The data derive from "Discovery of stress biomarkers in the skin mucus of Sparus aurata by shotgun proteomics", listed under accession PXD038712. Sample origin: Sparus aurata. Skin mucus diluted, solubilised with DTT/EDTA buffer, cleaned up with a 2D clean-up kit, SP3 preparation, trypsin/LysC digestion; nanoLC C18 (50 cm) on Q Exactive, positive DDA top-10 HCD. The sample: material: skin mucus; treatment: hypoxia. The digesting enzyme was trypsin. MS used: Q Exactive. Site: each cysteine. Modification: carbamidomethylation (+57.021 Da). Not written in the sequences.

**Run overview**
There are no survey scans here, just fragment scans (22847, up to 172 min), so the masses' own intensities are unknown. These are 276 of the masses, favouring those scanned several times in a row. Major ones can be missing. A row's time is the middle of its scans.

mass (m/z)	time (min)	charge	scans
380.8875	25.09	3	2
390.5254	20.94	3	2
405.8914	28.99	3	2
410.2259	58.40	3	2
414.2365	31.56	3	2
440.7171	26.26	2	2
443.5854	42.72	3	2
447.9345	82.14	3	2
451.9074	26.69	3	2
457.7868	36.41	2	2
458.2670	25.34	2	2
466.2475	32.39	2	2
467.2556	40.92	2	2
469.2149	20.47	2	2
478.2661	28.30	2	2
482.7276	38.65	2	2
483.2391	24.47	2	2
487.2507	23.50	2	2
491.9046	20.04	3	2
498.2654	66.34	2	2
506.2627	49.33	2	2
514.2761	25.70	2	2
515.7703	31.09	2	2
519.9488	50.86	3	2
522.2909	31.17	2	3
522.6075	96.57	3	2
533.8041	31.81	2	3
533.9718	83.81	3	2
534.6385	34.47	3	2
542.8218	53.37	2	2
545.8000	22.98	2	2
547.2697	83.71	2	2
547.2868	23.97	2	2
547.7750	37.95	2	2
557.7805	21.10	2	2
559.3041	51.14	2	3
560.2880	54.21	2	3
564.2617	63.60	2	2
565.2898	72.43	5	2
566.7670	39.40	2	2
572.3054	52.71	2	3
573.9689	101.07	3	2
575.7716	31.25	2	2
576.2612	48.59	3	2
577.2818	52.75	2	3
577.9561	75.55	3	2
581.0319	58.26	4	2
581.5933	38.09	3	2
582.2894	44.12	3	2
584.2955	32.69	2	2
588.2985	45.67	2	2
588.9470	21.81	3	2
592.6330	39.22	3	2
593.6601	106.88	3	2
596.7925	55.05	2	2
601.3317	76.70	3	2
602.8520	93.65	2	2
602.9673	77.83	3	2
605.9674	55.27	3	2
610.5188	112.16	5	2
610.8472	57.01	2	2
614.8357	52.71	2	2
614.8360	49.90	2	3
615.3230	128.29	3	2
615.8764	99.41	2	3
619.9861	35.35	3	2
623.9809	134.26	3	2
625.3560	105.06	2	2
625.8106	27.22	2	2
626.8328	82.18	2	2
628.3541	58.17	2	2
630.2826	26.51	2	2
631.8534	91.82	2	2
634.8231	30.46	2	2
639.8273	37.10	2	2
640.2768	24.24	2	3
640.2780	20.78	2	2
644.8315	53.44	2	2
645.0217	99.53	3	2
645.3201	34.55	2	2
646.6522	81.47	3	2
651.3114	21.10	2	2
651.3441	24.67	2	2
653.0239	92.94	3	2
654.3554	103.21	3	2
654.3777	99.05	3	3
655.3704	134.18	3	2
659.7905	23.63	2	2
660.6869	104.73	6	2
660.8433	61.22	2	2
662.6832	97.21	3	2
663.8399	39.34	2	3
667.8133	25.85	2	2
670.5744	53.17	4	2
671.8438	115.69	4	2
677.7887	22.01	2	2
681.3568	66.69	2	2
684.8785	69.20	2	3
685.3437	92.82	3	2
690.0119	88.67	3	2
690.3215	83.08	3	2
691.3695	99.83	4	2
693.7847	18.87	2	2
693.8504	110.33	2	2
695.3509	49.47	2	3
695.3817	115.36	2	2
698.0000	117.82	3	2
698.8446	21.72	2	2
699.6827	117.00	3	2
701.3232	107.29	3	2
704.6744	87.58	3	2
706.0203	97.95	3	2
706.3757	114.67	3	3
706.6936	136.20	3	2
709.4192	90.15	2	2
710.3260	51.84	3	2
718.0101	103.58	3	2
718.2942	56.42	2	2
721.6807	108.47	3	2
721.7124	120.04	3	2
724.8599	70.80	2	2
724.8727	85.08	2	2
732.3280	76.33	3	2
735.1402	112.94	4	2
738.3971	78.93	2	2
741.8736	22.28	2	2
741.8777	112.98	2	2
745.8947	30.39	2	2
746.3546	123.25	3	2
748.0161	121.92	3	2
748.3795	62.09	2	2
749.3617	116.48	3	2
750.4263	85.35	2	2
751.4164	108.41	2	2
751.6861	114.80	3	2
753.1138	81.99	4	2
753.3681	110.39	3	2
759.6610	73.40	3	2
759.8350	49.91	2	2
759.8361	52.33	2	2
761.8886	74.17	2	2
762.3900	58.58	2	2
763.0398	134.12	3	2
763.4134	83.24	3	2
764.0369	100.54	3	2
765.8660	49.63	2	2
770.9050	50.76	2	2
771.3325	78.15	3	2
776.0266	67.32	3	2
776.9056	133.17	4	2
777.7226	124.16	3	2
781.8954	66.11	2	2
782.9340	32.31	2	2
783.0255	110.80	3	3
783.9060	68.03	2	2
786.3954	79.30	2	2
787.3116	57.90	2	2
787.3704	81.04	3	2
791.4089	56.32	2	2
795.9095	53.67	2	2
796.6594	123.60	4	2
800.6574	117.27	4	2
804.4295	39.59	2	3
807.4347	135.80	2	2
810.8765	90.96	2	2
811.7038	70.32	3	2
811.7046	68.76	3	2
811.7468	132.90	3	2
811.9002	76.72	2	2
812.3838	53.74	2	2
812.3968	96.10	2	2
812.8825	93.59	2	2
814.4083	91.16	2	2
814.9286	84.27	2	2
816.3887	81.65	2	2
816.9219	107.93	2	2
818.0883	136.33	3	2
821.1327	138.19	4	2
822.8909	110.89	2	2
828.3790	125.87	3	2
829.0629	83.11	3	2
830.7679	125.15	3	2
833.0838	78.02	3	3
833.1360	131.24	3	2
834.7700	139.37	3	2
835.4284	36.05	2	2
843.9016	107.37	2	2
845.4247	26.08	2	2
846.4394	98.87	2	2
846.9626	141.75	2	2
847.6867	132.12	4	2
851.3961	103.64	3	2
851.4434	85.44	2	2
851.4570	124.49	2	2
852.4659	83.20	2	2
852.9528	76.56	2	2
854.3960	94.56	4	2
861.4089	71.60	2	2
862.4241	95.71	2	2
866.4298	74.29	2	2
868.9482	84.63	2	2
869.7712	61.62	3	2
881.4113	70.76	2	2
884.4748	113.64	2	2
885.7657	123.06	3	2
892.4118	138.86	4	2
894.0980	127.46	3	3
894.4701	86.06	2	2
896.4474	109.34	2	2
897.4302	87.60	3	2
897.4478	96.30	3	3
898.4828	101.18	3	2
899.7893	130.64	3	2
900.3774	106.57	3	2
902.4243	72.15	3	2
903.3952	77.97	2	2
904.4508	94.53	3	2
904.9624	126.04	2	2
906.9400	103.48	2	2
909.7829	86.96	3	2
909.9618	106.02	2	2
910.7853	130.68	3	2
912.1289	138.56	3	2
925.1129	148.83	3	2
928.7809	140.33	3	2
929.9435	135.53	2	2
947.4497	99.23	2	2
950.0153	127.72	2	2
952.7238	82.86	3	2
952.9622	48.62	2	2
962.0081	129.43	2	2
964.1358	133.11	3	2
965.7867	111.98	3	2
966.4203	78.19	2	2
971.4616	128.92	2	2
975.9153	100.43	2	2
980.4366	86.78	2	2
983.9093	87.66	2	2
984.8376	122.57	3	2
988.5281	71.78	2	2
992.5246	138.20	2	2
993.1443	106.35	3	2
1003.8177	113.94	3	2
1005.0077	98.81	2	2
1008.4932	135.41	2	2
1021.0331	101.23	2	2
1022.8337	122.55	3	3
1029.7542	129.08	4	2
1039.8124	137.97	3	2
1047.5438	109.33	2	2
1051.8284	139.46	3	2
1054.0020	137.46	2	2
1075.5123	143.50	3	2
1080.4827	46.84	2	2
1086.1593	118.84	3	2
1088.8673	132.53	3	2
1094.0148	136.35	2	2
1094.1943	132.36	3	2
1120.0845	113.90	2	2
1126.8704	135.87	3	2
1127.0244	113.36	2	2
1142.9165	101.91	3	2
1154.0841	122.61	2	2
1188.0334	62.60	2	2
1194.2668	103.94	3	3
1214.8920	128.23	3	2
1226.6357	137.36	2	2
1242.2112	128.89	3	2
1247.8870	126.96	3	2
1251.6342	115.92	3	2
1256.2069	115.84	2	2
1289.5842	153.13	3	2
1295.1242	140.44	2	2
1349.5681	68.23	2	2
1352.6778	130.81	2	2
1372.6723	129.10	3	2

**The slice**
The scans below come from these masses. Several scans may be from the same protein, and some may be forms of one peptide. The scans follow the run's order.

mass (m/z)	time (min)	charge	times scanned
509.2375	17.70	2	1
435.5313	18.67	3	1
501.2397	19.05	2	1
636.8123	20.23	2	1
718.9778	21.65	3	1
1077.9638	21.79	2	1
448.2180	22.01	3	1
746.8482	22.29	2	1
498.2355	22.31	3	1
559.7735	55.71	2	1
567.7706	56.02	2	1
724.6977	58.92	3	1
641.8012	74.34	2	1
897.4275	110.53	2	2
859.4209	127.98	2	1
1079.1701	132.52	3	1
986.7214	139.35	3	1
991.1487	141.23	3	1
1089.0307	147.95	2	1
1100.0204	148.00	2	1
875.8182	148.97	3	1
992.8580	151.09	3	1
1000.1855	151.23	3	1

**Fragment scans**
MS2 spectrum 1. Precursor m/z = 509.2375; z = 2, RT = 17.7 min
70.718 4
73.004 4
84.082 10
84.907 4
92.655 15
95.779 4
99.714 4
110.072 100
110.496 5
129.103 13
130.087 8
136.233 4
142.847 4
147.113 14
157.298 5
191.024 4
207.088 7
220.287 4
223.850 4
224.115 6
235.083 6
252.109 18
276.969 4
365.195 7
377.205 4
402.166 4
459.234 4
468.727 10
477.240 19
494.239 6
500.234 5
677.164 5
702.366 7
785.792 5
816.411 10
Annotated peaks:
  147.113 y1+ +K
  377.205 y3+ +TE
  252.109 b2+ +HN
  365.195 b3+ +L
  494.239 b4+ +E
  129.103 y1-H2O+
  130.087 y1-NH3+
  702.366 y6-CH4SO+
  816.411 y7-CH4SO+
  235.083 b2-NH3+
  224.115 a2+
  477.240 parent-CH4SO++
  500.234 parent-H2O++
  84.082 K-NH3 immonium
  110.072 H immonium
Best match: HNLEM[Oxidation]TEK
ID confidence: 99%
Could also be: none found

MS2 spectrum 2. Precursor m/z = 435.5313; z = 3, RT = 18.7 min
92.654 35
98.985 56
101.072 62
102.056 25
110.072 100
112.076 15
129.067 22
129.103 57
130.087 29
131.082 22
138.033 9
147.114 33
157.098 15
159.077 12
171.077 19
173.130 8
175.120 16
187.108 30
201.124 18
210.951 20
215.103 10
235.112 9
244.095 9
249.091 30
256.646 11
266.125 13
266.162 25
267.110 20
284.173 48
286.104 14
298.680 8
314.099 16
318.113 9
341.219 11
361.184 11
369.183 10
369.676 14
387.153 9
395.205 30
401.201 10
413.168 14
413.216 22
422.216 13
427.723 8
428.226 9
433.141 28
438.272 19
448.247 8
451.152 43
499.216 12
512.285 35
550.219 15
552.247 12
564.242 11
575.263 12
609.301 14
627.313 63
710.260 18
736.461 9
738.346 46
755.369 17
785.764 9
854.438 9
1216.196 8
Annotated peaks:
  147.114 y1+ +K
  284.173 y2+ +H
  413.216 y3+ +E
  512.285 y4+ +V
  256.646 y4++
  627.313 y5+ +D
  755.369 y6+ +Q
  854.438 y7+ +V
  427.723 y7++
  249.091 b2+ +M[Oxidation]T
  451.152 b4+ +SD
  550.219 b5+ +V
  129.103 y1-H2O+
  130.087 y1-NH3+
  266.162 y2-H2O+
  395.205 y3-H2O+
  609.301 y5-H2O+
  738.346 y6-NH3+
  369.183 y6-H2O++
  369.676 y6-NH3++
  318.113 b3-H2O+
  387.153 b4-CH4SO+
  433.141 b4-H2O+
  187.108 int DV-CO
  215.103 int DV
  244.095 int QD
  267.110 int EH
  101.072 Q immonium
  102.056 E immonium
  110.072 H immonium
Best match: M[Oxidation]TSDVQDVEHK
ID confidence: 99%
Could also be: none found

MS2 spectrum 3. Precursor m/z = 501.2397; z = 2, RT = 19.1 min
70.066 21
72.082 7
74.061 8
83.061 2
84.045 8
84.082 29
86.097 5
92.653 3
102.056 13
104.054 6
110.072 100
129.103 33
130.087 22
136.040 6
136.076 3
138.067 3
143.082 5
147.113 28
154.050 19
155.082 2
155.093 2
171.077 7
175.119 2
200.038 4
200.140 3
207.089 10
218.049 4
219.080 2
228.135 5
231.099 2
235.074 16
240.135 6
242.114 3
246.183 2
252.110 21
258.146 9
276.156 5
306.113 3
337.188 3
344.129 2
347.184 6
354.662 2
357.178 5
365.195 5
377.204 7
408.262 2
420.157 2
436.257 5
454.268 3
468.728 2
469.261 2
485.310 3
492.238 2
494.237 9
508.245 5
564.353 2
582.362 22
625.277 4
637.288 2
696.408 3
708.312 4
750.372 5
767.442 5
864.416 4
Against scan 1, the neutral mass is about 16.00 Da lighter. Shared peaks include scan 1's b2+, b3+, b4+, y1+ and y3+.
Annotated peaks:
  147.113 y1+ +K
  276.156 y2+ +E
  377.204 y3+ +T
  508.245 y4+ +M
  637.288 y5+ +E
  750.372 y6+ +L
  864.416 y7+ +N
  252.110 b2+ +HN
  365.195 b3+ +L
  494.237 b4+ +E
  625.277 b5+ +M
  129.103 y1-H2O+
  130.087 y1-NH3+
  258.146 y2-H2O+
  347.184 b3-H2O+
  708.312 b6-H2O+
  354.662 b6-H2O++
  492.238 parent-H2O++
  200.140 int NL-CO
  228.135 int NL
  231.099 int TE
  357.178 int NLE
  74.061 T immonium
  84.045 E-H2O immonium
  84.082 K-NH3 immonium
  86.097 L/I immonium
  102.056 E immonium
  104.054 M immonium
  110.072 H immonium
Best match: HNLEMTEK
ID confidence: 99%
Could also be: none found

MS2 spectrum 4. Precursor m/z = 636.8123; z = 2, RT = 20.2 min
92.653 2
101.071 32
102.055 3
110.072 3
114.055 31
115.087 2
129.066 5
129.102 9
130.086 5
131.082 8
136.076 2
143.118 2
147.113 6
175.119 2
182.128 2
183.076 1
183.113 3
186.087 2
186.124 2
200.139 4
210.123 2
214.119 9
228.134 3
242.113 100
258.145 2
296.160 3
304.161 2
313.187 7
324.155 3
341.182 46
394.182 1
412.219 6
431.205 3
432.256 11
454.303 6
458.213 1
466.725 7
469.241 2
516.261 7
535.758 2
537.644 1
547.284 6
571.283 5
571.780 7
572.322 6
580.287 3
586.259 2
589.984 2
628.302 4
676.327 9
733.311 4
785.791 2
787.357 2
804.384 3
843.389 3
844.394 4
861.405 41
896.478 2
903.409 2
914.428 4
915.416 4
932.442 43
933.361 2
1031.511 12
Annotated peaks:
  147.113 y1+ +K
  932.442 y9+
  466.725 y9++
  1031.511 y10+ +V
  516.261 y10++
  242.113 b3+ +GSP
  341.182 b4+ +V
  129.102 y1-H2O+
  130.086 y1-NH3+
  914.428 y9-H2O+
  915.416 y9-NH3+
  458.213 y9-NH3++
  214.119 a3+
  313.187 a4+
  628.302 parent-NH3++
  186.087 int AN
Best match: GSPVSVDAANNNK
ID confidence: 90%
Could also be: none found

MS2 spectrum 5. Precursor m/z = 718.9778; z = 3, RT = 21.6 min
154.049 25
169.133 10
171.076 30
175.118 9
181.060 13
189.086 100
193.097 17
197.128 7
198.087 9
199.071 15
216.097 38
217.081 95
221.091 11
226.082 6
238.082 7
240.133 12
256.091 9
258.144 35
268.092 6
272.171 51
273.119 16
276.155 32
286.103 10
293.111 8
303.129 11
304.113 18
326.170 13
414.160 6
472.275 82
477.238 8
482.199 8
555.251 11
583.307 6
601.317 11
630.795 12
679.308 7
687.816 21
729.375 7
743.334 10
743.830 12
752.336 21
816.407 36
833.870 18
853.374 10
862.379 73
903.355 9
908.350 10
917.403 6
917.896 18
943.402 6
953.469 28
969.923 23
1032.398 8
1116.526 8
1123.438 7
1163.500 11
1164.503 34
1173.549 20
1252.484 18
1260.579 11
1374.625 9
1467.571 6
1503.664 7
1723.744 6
Annotated peaks:
  276.155 y2+ +EK
  472.275 y4+ +PV
  601.317 y5+ +E
  729.375 y6+ +Q
  816.407 y7+ +S
  953.469 y8+ +H
  477.238 y8++
  1116.526 y9+ +Y
  1173.549 y10+ +G
  1260.579 y11+ +S
  630.795 y11++
  1374.625 y12+ +N
  687.816 y12++
  1503.664 y13+ +E
  752.336 y13++
  833.870 y14++ +Y
  1723.744 y15+ +G
  862.379 y15++
  969.923 y17++ +SQ
  217.081 b2+ +SE
  304.113 b3+ +S
  258.144 y2-H2O+
  583.307 y5-H2O+
  679.308 y12-NH3++
  743.334 y13-H2O++
  743.830 y13-NH3++
  853.374 y15-H2O++
  917.403 y16-H2O++
  917.896 y16-NH3++
  199.071 b2-H2O+
  286.103 b3-H2O+
  414.160 b4-H2O+
  189.086 a2+
  169.133 int PV-CO
  193.097 int GY-CO
  197.128 int PV
  198.087 int SQ-H2O
  216.097 int SQ
  221.091 int GY
  273.119 int SQG
  293.111 int YE
  326.170 int EPV
  482.199 int HSQE
Best match: SESQGYENSGYHSQEPVEK
ID confidence: 99%
Could also be: none found

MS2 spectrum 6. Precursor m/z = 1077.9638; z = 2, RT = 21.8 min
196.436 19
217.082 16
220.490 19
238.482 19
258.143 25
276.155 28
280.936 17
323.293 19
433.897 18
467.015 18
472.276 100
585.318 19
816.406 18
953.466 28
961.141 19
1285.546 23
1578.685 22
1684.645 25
The same neutral mass as scan 5, at another charge and at about the same time. Recurring here: that scan's b2+, y2+, y4+, y7+ and y8+.
Annotated peaks:
  276.155 y2+ +EK
  472.276 y4+ +PV
  816.406 y7+ +SQE
  953.466 y8+ +H
  217.082 b2+ +SE
  258.143 y2-H2O+
Best match: SESQGYENSGYHSQEPVEK
ID confidence: 90%
Could also be: none found

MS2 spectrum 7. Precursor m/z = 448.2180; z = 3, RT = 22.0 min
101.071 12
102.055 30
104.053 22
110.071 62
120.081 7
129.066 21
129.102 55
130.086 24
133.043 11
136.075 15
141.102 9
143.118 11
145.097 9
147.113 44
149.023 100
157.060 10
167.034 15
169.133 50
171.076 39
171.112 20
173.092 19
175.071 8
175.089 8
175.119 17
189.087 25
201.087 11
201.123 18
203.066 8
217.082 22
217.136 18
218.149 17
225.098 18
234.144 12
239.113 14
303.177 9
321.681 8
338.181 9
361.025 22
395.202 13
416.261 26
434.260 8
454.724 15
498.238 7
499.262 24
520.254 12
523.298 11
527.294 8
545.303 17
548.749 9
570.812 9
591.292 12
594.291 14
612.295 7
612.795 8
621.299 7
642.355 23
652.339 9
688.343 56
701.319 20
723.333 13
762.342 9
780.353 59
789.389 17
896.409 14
Annotated peaks:
  147.113 y1+ +K
  218.149 y2+ +A
  520.254 y5+ +NGM
  591.292 y6+ +A
  688.343 y7+ +P
  789.389 y8+ +T
  395.202 y8++
  621.299 y12++
  217.082 b2+ +TD
  129.102 y1-H2O+
  130.086 y1-NH3+
  201.123 y2-NH3+
  454.724 y9-H2O++
  498.238 y10-H2O++
  612.295 y12-H2O++
  189.087 a2+
  338.181 int LSH
  104.053 M immonium
  110.071 H immonium
  612.795 y12-H2O++ M+1
Best match: TDLSHTPANGMAK
ID confidence: 99%
Could also be: none found

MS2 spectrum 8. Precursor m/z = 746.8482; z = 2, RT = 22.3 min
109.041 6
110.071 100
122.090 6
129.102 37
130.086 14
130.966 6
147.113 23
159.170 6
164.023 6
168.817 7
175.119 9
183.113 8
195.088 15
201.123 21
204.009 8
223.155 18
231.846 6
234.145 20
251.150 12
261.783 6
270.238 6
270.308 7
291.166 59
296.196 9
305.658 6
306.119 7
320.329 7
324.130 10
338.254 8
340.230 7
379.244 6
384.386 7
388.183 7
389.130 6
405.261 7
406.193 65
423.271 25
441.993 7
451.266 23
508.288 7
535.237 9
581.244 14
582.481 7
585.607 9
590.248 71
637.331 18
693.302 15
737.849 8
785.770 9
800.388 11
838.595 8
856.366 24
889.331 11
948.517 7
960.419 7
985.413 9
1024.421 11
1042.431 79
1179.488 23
Annotated peaks:
  147.113 y1+ +K
  234.145 y2+ +S
  291.166 y3+ +G
  406.193 y4+ +N[Deamidated]
  535.237 y5+ +E
  693.302 y7+ +SA
  856.366 y8+ +Y
  985.413 y9+ +E
  1042.431 y10+ +G
  1179.488 y11+ +H
  590.248 y11++
  201.123 b2+ +VT
  451.266 b4+ +IH
  508.288 b5+ +G
  637.331 b6+ +E
  800.388 b7+ +Y
  129.102 y1-H2O+
  130.086 y1-NH3+
  388.183 y4-H2O+
  1024.421 y10-H2O+
  581.244 y11-H2O++
  183.113 b2-H2O+
  296.196 b3-H2O+
  423.271 a4+
  737.849 parent-H2O++
  195.088 int HG
  223.155 int IH-CO
  251.150 int IH
  306.119 int HGE-H2O
  324.130 int HGE
  389.130 int EN[Deamidated]GS
  110.071 H immonium
Best match: VTIHGEYSAEN[Deamidated]GSK
ID confidence: 99%
Could also be: none found

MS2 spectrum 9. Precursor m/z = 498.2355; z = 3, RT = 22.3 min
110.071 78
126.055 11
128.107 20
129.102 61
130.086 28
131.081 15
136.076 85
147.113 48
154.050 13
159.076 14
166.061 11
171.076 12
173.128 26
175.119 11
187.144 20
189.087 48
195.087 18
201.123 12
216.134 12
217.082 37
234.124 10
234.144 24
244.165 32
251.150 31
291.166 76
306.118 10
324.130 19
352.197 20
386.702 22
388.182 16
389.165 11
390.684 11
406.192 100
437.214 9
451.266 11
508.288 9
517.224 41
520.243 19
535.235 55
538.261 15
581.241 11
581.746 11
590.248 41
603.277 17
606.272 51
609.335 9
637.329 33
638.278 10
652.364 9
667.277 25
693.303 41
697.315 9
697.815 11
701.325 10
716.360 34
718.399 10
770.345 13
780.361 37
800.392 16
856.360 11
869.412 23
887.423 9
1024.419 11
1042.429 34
The same neutral mass as scan 8, in a different charge state and at about the same time. The peaks in common include that scan's y2+, y3+, y4+, y5+, y7+, y8+, y10+ and y11++.
Annotated peaks:
  147.113 y1+ +K
  234.144 y2+ +S
  291.166 y3+ +G
  406.192 y4+ +N[Deamidated]
  535.235 y5+ +E
  606.272 y6+ +A
  693.303 y7+ +S
  856.360 y8+ +Y
  1042.429 y10+ +GE
  590.248 y11++ +H
  697.315 y13++ +TI
  201.123 b2+ +VT
  451.266 b4+ +IH
  508.288 b5+ +G
  637.329 b6+ +E
  800.392 b7+ +Y
  887.423 b8+ +S
  129.102 y1-H2O+
  130.086 y1-NH3+
  216.134 y2-H2O+
  388.182 y4-H2O+
  389.165 y4-NH3+
  195.087 y4-NH3++
  517.224 y5-H2O+
  1024.419 y10-H2O+
  581.241 y11-H2O++
  638.278 y12-NH3++
  869.412 b8-H2O+
  173.128 a2+
  609.335 a6+
  131.081 int SA-CO
  159.076 int SA
  251.150 int IH
  306.118 int HGE-H2O
  324.130 int HGE
  352.197 int TIH
  437.214 int IHGE
  110.071 H immonium
  136.076 Y immonium
  581.746 y11-H2O++ M+1
  697.815 y13++ M+1
Best match: VTIHGEYSAEN[Deamidated]GSK
ID confidence: 99%
Could also be: none found

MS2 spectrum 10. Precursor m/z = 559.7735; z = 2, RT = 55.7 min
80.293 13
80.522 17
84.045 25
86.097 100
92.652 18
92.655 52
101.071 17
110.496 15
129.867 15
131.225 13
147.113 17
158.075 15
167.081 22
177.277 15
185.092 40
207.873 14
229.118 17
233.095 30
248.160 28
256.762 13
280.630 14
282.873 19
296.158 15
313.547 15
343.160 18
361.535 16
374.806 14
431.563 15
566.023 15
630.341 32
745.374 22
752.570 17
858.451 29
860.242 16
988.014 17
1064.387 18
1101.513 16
Annotated peaks:
  147.113 y1+ +K
  248.160 y2+ +T
  630.341 y6+
  745.374 y7+ +D
  858.451 y8+ +I
  233.095 a2+
  84.045 E-H2O immonium
  86.097 L/I immonium
Best match: EMIDGPLDTK
ID confidence: 99%
Could also be: none found

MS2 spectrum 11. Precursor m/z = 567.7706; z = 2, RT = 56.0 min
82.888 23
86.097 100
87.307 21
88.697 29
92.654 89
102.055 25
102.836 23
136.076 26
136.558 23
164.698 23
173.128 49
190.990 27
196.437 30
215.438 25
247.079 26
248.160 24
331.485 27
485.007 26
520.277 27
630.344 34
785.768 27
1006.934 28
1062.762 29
Annotated peaks:
  248.160 y2+ +TK
  630.344 y6+
  102.055 a1+
  86.097 L/I immonium
Best match: EM[Oxidation]IDGPLDTK
ID confidence: 60%
Could also be: another sequence or form (40%)

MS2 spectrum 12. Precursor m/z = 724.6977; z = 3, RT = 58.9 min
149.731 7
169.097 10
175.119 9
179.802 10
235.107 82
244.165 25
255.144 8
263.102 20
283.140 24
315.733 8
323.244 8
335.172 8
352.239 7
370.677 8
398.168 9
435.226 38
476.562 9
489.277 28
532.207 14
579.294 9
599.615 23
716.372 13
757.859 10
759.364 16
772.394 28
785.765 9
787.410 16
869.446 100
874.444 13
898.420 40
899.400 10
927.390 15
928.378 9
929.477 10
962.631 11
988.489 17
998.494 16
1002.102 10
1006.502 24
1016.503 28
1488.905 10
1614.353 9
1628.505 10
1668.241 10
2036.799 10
Annotated peaks:
  244.165 y2+ +PK
  716.372 y6+
  787.410 y7+ +A
  874.444 y8+ +S
  988.489 y9+ +N
  759.364 b6+
  929.477 b8+ +LG
  1016.503 b9+ +S
  323.244 b3-H2O+
  998.494 b9-H2O+
  283.140 int PAN
  532.207 int CEEL
Best match: KIVCEELGSPANSAVNCVPK
ID confidence: 90%
Could also be: none found

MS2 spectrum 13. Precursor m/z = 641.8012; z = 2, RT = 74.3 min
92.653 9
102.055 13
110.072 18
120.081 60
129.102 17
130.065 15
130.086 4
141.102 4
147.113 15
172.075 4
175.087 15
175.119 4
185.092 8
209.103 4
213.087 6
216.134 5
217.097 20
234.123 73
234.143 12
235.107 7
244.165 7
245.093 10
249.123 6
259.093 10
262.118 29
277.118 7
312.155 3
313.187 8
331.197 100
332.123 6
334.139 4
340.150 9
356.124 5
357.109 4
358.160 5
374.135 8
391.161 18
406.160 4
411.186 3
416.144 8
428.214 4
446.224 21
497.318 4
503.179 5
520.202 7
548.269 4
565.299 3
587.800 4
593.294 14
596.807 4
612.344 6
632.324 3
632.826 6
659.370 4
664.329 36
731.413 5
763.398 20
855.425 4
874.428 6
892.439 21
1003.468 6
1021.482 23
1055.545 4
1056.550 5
Annotated peaks:
  147.113 y1+ +K
  234.143 y2+ +S
  331.197 y3+ +P
  446.224 y4+ +D
  593.294 y5+ +F
  664.329 y6+ +A
  763.398 y7+ +V
  892.439 y8+ +E
  1021.482 y9+ +E
  262.118 b2+ +NF
  391.161 b3+ +E
  520.202 b4+ +E
  129.102 y1-H2O+
  130.086 y1-NH3+
  216.134 y2-H2O+
  313.187 y3-H2O+
  428.214 y4-H2O+
  874.428 y8-H2O+
  1003.468 y9-H2O+
  245.093 b2-NH3+
  374.135 b3-NH3+
  503.179 b4-NH3+
  234.123 a2+
  185.092 int PS
  213.087 int DP
  249.123 int FE-CO
  259.093 int EE
  277.118 int FE
  334.139 int AFD
  340.150 int EEV-H2O
  358.160 int EEV
  406.160 int FEE
  102.055 E immonium
  120.081 F immonium
Best match: NFEEVAFDPSK
ID confidence: 99%
Could also be: none found
Probably co-isolated: RNLLDENLSHALSQSPK/3 at m/z 641.34, with y2+ 244.165, b4+ 497.318, b5+ 612.344, y6+ 659.370, b9+ 1055.545

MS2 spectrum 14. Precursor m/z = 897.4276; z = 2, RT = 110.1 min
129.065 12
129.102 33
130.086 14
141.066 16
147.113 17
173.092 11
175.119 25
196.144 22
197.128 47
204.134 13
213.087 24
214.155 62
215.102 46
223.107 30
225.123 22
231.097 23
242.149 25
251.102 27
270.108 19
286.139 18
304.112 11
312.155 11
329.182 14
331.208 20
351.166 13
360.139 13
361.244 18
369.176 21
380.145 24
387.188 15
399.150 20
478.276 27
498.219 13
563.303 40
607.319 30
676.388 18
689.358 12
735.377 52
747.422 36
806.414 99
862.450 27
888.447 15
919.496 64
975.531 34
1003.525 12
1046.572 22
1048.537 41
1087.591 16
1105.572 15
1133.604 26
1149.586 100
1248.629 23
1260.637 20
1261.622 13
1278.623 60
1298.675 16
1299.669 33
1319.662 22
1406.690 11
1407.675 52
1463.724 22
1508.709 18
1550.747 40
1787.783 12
Annotated peaks:
  175.119 y1+ +R
  331.208 y3+ +GV
  478.276 y4+ +F
  607.319 y5+ +E
  735.377 y6+ +Q
  806.414 y7+ +A
  919.496 y8+ +L
  1048.537 y9+ +E
  1149.586 y10+ +T
  1278.623 y11+ +E
  1407.675 y12+ +E
  1508.709 y13+ +T
  215.102 b2+ +VD
  286.139 b3+ +A
  387.188 b4+ +T
  369.176 b4-H2O+
  498.219 b5-H2O+
  173.092 int AT
  213.087 int TE-H2O
  231.097 int TE
  360.139 int TEE
Best match: VDATEETELAQEFGVR
ID confidence: 99%
Could also be: none found
Probably co-isolated: QLSGGTDSALDALSDTLK/2 at m/z 896.45, with y1+ 147.113, b2+ 242.149, b3+ 329.182, y3+ 361.244, y5+ 563.303, y6+ 676.388, y7+ 747.422, y8+ 862.450, y9+ 975.531, y10+ 1046.572, y11+ 1133.604, y12+ 1248.629, y14+ 1406.690, y15+ 1463.724, y16+ 1550.747

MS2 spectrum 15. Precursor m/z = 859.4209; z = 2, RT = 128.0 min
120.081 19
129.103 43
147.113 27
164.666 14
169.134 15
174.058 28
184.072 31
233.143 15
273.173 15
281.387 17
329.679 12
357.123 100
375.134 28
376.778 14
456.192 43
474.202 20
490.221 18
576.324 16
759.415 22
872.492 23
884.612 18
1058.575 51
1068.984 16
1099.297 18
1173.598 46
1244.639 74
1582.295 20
Annotated peaks:
  147.113 y1+ +K
  759.415 y6+
  872.492 y7+ +L
  1058.575 y8+ +W
  1173.598 y9+ +D
  1244.639 y10+ +A
  174.058 b1+ +[Acetyl]-M
  375.134 b3+ +NS
  474.202 b4+ +V
  129.103 y1-H2O+
  357.123 b3-H2O+
  456.192 b4-H2O+
Best match: [Acetyl]-MNSVADWLVQNRDK
ID confidence: 99%
Could also be: none found

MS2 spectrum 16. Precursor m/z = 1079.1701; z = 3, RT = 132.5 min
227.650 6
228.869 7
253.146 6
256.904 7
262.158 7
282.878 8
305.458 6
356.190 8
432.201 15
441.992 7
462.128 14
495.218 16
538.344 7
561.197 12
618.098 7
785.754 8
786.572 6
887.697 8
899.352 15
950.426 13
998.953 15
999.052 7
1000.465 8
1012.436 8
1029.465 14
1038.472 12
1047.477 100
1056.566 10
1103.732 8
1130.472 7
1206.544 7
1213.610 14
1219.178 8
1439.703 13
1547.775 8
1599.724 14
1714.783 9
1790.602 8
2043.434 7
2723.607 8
Annotated peaks:
  432.201 y3+ +PCR
  1213.610 y10+
  1439.703 y12+ +PE
  1599.724 y13+ +C
  950.426 y16++ +GQD
  998.953 y17++ +P
  1047.477 y18++ +P
  462.128 b4+
  561.197 b5+ +V
  1029.465 b9+
  1038.472 y18-H2O++
  899.352 b8-NH3+
  1012.436 b9-NH3+
  356.190 int LNQ
  495.218 int PPGQD
Best match: DACDVLNQLIPPGQDCPEPLHTYGLPCR
ID confidence: 90%
Could also be: none found

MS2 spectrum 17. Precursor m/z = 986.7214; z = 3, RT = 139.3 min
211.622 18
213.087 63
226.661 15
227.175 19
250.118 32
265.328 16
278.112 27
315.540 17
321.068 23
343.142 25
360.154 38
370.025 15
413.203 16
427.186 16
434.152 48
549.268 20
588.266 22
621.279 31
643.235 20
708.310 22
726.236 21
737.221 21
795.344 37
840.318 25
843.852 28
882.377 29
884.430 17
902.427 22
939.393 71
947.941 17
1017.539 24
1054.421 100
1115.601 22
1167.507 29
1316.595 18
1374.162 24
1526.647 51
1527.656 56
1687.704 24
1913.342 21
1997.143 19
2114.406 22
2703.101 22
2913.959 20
Annotated peaks:
  621.279 y4+
  708.310 y5+ +S
  795.344 y6+ +S
  882.377 y7+ +S
  939.393 y8+ +G
  1054.421 y9+ +D
  1167.507 y10+ +L
  1526.647 y13+ +PDF
  843.852 y14++ +C
  278.112 b2+ +NY
  726.236 b6+
  250.118 a2+
  360.154 int PDF
  434.152 int ICC
  588.266 int PDFLD
  1527.656 y13+ M+1
Best match: NYSDMDICCLCPDFLDGSSSCQWK
ID confidence: 90%
Could also be: none found

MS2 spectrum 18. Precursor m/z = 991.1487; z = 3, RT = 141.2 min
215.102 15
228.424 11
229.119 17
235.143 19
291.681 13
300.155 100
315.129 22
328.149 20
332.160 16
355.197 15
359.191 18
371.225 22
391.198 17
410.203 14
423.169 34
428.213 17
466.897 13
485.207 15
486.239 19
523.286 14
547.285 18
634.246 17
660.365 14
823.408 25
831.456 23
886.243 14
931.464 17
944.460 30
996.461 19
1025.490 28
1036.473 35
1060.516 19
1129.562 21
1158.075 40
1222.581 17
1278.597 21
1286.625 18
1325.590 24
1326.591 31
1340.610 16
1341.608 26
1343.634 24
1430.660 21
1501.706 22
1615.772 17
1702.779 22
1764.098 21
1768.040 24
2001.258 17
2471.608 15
Annotated peaks:
  547.285 y5+
  660.365 y6+ +L
  1036.473 y9+ +CSE
  1286.625 y11+ +HI
  1343.634 y12+ +G
  1702.779 y15+ +DML
  1222.581 y22++
  300.155 b3+ +ALD
  359.191 y3-NH3+
  1278.597 y23-NH3++
  1340.610 b25-NH3++
  428.213 int QALD
Best match: ALDVESDNLQALDMLGHICSELGNTQK
ID confidence: 90%
Could also be: none found

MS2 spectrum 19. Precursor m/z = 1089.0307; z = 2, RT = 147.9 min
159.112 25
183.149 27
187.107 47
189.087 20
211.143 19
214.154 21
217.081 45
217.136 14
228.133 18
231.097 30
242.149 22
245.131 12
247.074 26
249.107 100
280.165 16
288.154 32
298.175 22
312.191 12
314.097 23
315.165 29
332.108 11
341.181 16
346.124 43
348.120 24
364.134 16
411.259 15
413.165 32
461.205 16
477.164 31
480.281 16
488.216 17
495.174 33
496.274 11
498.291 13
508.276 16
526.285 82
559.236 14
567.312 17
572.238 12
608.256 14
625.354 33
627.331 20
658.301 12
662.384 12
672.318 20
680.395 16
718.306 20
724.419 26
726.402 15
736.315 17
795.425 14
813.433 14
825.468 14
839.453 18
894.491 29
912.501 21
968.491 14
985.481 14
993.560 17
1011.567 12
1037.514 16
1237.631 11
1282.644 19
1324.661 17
Annotated peaks:
  249.107 y2+ +TE
  364.134 y3+ +D
  495.174 y4+ +M
  608.256 y5+ +I
  736.315 y6+ +Q
  187.107 b2+ +SV
  288.154 b3+ +T
  498.291 b5+ +PL
  813.433 b8+ +SLD
  912.501 b9+ +V
  1011.567 b10+ +V
  231.097 y2-H2O+
  346.124 y3-H2O+
  477.164 y4-H2O+
  718.306 y6-H2O+
  480.281 b5-H2O+
  567.312 b6-H2O+
  680.395 b7-H2O+
  795.425 b8-H2O+
  894.491 b9-H2O+
  993.560 b10-H2O+
  1237.631 b12-H2O+
  1324.661 b13-H2O+
  159.112 a2+
  183.149 int PL-CO
  189.087 int ES-CO
  211.143 int PL
  214.154 int QI-CO
  217.081 int ES
  217.136 int IM-CO
  228.133 int VQ
  242.149 int QI
  245.131 int IM
  247.074 int MD
  280.165 int VTP-H2O
  298.175 int VTP
  312.191 int TPL
  314.097 int DES-H2O
  315.165 int SVQ
  332.108 int DES
  348.120 int MDT
  411.259 int VTPL
  461.205 int IMDT
  488.216 int QIMD
  526.285 int PLSLD
  625.354 int PLSLDV
Best match: SVTPLSLDVVDESVQIMDTE
ID confidence: 99%
Could also be: none found

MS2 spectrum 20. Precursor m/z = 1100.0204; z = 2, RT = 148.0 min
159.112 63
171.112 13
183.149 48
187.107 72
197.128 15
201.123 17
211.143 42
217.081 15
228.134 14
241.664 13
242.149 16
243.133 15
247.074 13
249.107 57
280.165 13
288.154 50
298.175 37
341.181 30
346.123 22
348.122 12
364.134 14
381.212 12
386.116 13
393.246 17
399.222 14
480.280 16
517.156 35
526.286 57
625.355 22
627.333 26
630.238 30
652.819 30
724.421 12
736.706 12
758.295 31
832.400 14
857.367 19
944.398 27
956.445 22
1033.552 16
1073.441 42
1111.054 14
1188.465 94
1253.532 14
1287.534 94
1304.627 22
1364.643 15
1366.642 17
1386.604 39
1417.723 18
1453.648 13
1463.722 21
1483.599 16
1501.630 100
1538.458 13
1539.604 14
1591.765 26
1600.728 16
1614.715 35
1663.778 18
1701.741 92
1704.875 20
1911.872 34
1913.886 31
Compared with scan 19, the neutral mass is about 21.98 Da heavier. Shared peaks include that scan's b2+, b3+ and y2+. Moved by the same mass: scan 19's y3+ to 386.116, y4+ to 517.156, y5+ to 630.238, y6+ to 758.295.
Annotated peaks:
  249.107 y2+ +TE
  386.116 y3+ +D[Cation:Na]
  517.156 y4+ +M
  630.238 y5+ +I
  758.295 y6+ +Q
  857.367 y7+ +V
  944.398 y8+ +S
  1073.441 y9+ +E
  1188.465 y10+ +D
  1287.534 y11+ +V
  1386.604 y12+ +V
  1501.630 y13+ +D
  1614.715 y14+ +L
  1701.741 y15+ +S
  1911.872 y17+ +PL
  187.107 b2+ +SV
  288.154 b3+ +T
  480.280 b5-H2O+
  159.112 a2+
  183.149 int PL-CO
  201.123 int VT
  211.143 int PL
  217.081 int ES
  228.134 int VQ
  242.149 int QI
  280.165 int VTP-H2O
  298.175 int VTP
  399.222 int TPLS
  526.286 int PLSLD
  625.355 int PLSLDV
Best match: SVTPLSLDVVDESVQIMDTE and a sodium ion in place of a proton (+21.982 Da), position not fixed by the fragments
ID confidence: 90%
Could also be: none found

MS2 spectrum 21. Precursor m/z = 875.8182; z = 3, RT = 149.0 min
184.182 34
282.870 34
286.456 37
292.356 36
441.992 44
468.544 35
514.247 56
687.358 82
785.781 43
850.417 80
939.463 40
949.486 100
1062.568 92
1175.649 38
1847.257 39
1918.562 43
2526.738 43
Annotated peaks:
  687.358 y5+
  850.417 y6+ +Y
  949.486 y7+ +V
  1062.568 y8+ +I
  1175.649 y9+ +L
  514.247 b5+
Best match: IDVGEIGPQ[Deamidated]ALSRLLIVYPWTQR
ID confidence: 60%
Could also be: IDVGEIGPQALSRLLIVYPWTQR via the M+1 peak (30%)

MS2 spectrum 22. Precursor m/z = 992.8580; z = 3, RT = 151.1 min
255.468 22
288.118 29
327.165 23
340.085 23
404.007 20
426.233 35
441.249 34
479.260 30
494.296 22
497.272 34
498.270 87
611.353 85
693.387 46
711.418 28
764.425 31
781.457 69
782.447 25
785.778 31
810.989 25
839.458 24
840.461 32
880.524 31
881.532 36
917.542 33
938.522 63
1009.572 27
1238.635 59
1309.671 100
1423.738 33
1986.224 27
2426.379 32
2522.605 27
Annotated peaks:
  441.249 y3+ +FFK
  498.270 y4+ +G
  611.353 y5+ +I
  781.457 y7+ +AV
  880.524 y8+ +V
  1009.572 y9+ +E
  1238.635 y11+ +DN
  1309.671 y12+ +A
  327.165 b4+
  426.233 b5+ +V
  497.272 b6+ +A
  839.458 b10+
  938.522 b11+ +V
  479.260 b6-H2O+
  693.387 b8-H2O+
  764.425 b9-H2O+
  288.118 int SEA
Best match: TGPAVATLAGVSEAESLIADNEVAVIGFFK
ID confidence: 90%
Could also be: none found

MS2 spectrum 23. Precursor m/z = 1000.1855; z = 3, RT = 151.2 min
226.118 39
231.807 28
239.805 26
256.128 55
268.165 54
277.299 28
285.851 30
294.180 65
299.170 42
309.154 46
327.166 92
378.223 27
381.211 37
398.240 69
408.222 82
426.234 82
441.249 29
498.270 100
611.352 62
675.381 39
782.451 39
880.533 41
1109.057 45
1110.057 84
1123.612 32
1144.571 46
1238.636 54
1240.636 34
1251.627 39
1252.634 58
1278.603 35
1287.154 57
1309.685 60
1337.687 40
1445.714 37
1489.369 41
Annotated peaks:
  294.180 y2+ +FK
  441.249 y3+ +F
  498.270 y4+ +G
  611.352 y5+ +I
  880.533 y8+ +VAV
  1123.612 y10+ +NE
  1238.636 y11+ +D
  1309.685 y12+ +A
  1109.057 y21++
  1144.571 y22++ +A
  1251.627 y24++ +TL
  1287.154 y25++ +A
  256.128 b3+ +TGP
  327.166 b4+ +A
  426.234 b5+ +V
  309.154 b4-H2O+
  408.222 b5-H2O+
  299.170 a4+
  398.240 a5+
  226.118 int GPA
  268.165 int PAV
Best match: TGPAVATLAGVSEAESLIADNEVAVIGFFK, carrying a sodium ion in place of a proton (+21.982 Da) at an undetermined site
ID confidence: 40%
Could also be: another sequence or form (60%)

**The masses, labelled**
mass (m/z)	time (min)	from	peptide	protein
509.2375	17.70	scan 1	HNLEM[Oxidation]TEK	Cofilin-1-like (A0A671YQQ7)
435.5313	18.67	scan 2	M[Oxidation]TSDVQDVEHK	Calpain-1 catalytic subunit-like (A0A671WT99)
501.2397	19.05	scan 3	HNLEMTEK	Cofilin-1-like (A0A671YQQ7)
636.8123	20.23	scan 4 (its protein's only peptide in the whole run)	GSPVSVDAANNNK	DDHD1 (rests on one peptide)
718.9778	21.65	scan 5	SESQGYENSGYHSQEPVEK	Calpain-1 catalytic subunit-like (A0A671WT99)
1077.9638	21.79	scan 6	SESQGYENSGYHSQEPVEK	Calpain-1 catalytic subunit-like (A0A671WT99)
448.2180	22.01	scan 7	TDLSHTPANGMAK	uba1
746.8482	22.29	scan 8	VTIHGEYSAEN[Deamidated]GSK	Calpain-1 catalytic subunit-like (A0A671WT99)
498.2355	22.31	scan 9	VTIHGEYSAEN[Deamidated]GSK	Calpain-1 catalytic subunit-like (A0A671WT99)
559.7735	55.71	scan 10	EMIDGPLDTK	HD domain-containing protein (A0A671W541)
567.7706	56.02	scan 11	EM[Oxidation]IDGPLDTK (uncertain)	HD domain-containing protein (A0A671W541), if the peptide is right
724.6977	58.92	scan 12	KIVCEELGSPANSAVNCVPK	efcab7
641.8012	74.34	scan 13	NFEEVAFDPSK	P4HB
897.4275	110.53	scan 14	VDATEETELAQEFGVR	P4HB
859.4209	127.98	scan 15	[Acetyl]-MNSVADWLVQNRDK	rpz5
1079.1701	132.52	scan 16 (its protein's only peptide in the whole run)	DACDVLNQLIPPGQDCPEPLHTYGLPCR	GM2A (rests on one peptide)
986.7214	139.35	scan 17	NYSDMDICCLCPDFLDGSSSCQWK	Calpain-1 catalytic subunit-like (A0A671WT99)
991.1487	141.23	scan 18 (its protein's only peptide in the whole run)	ALDVESDNLQALDMLGHICSELGNTQK	si:dkey-12j5.1 (rests on one peptide)
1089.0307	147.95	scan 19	SVTPLSLDVVDESVQIMDTE	PSMB10
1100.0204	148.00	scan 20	SVTPLSLDVVDESVQIMDTE + a sodium ion in place of a proton (+21.982 Da) (site open)	PSMB10
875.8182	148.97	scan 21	IDVGEIGPQ[Deamidated]ALSRLLIVYPWTQR (uncertain)	HBE1
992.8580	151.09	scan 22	TGPAVATLAGVSEAESLIADNEVAVIGFFK	P4HB
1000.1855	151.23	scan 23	TGPAVATLAGVSEAESLIADNEVAVIGFFK + a sodium ion in place of a proton (+21.982 Da) (site open) (only a guess)	P4HB, if the peptide is right

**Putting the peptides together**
- Scans 2, 5, 6, 8, 9 and 17: 4 peptides of Calpain-1 catalytic subunit-like (LOC115565931, A0A671WT99). These scans cover residues 333-356, 388-401, 499-517 and 520-530 of its 694 residues.
- Scans 13, 14 and 22: 3 peptides of Protein disulfide-isomerase (P4HB, A0A671TLY7). These scans cover residues 80-95, 131-160 and 374-384 of its 513 residues. Scan 23 may belong here too.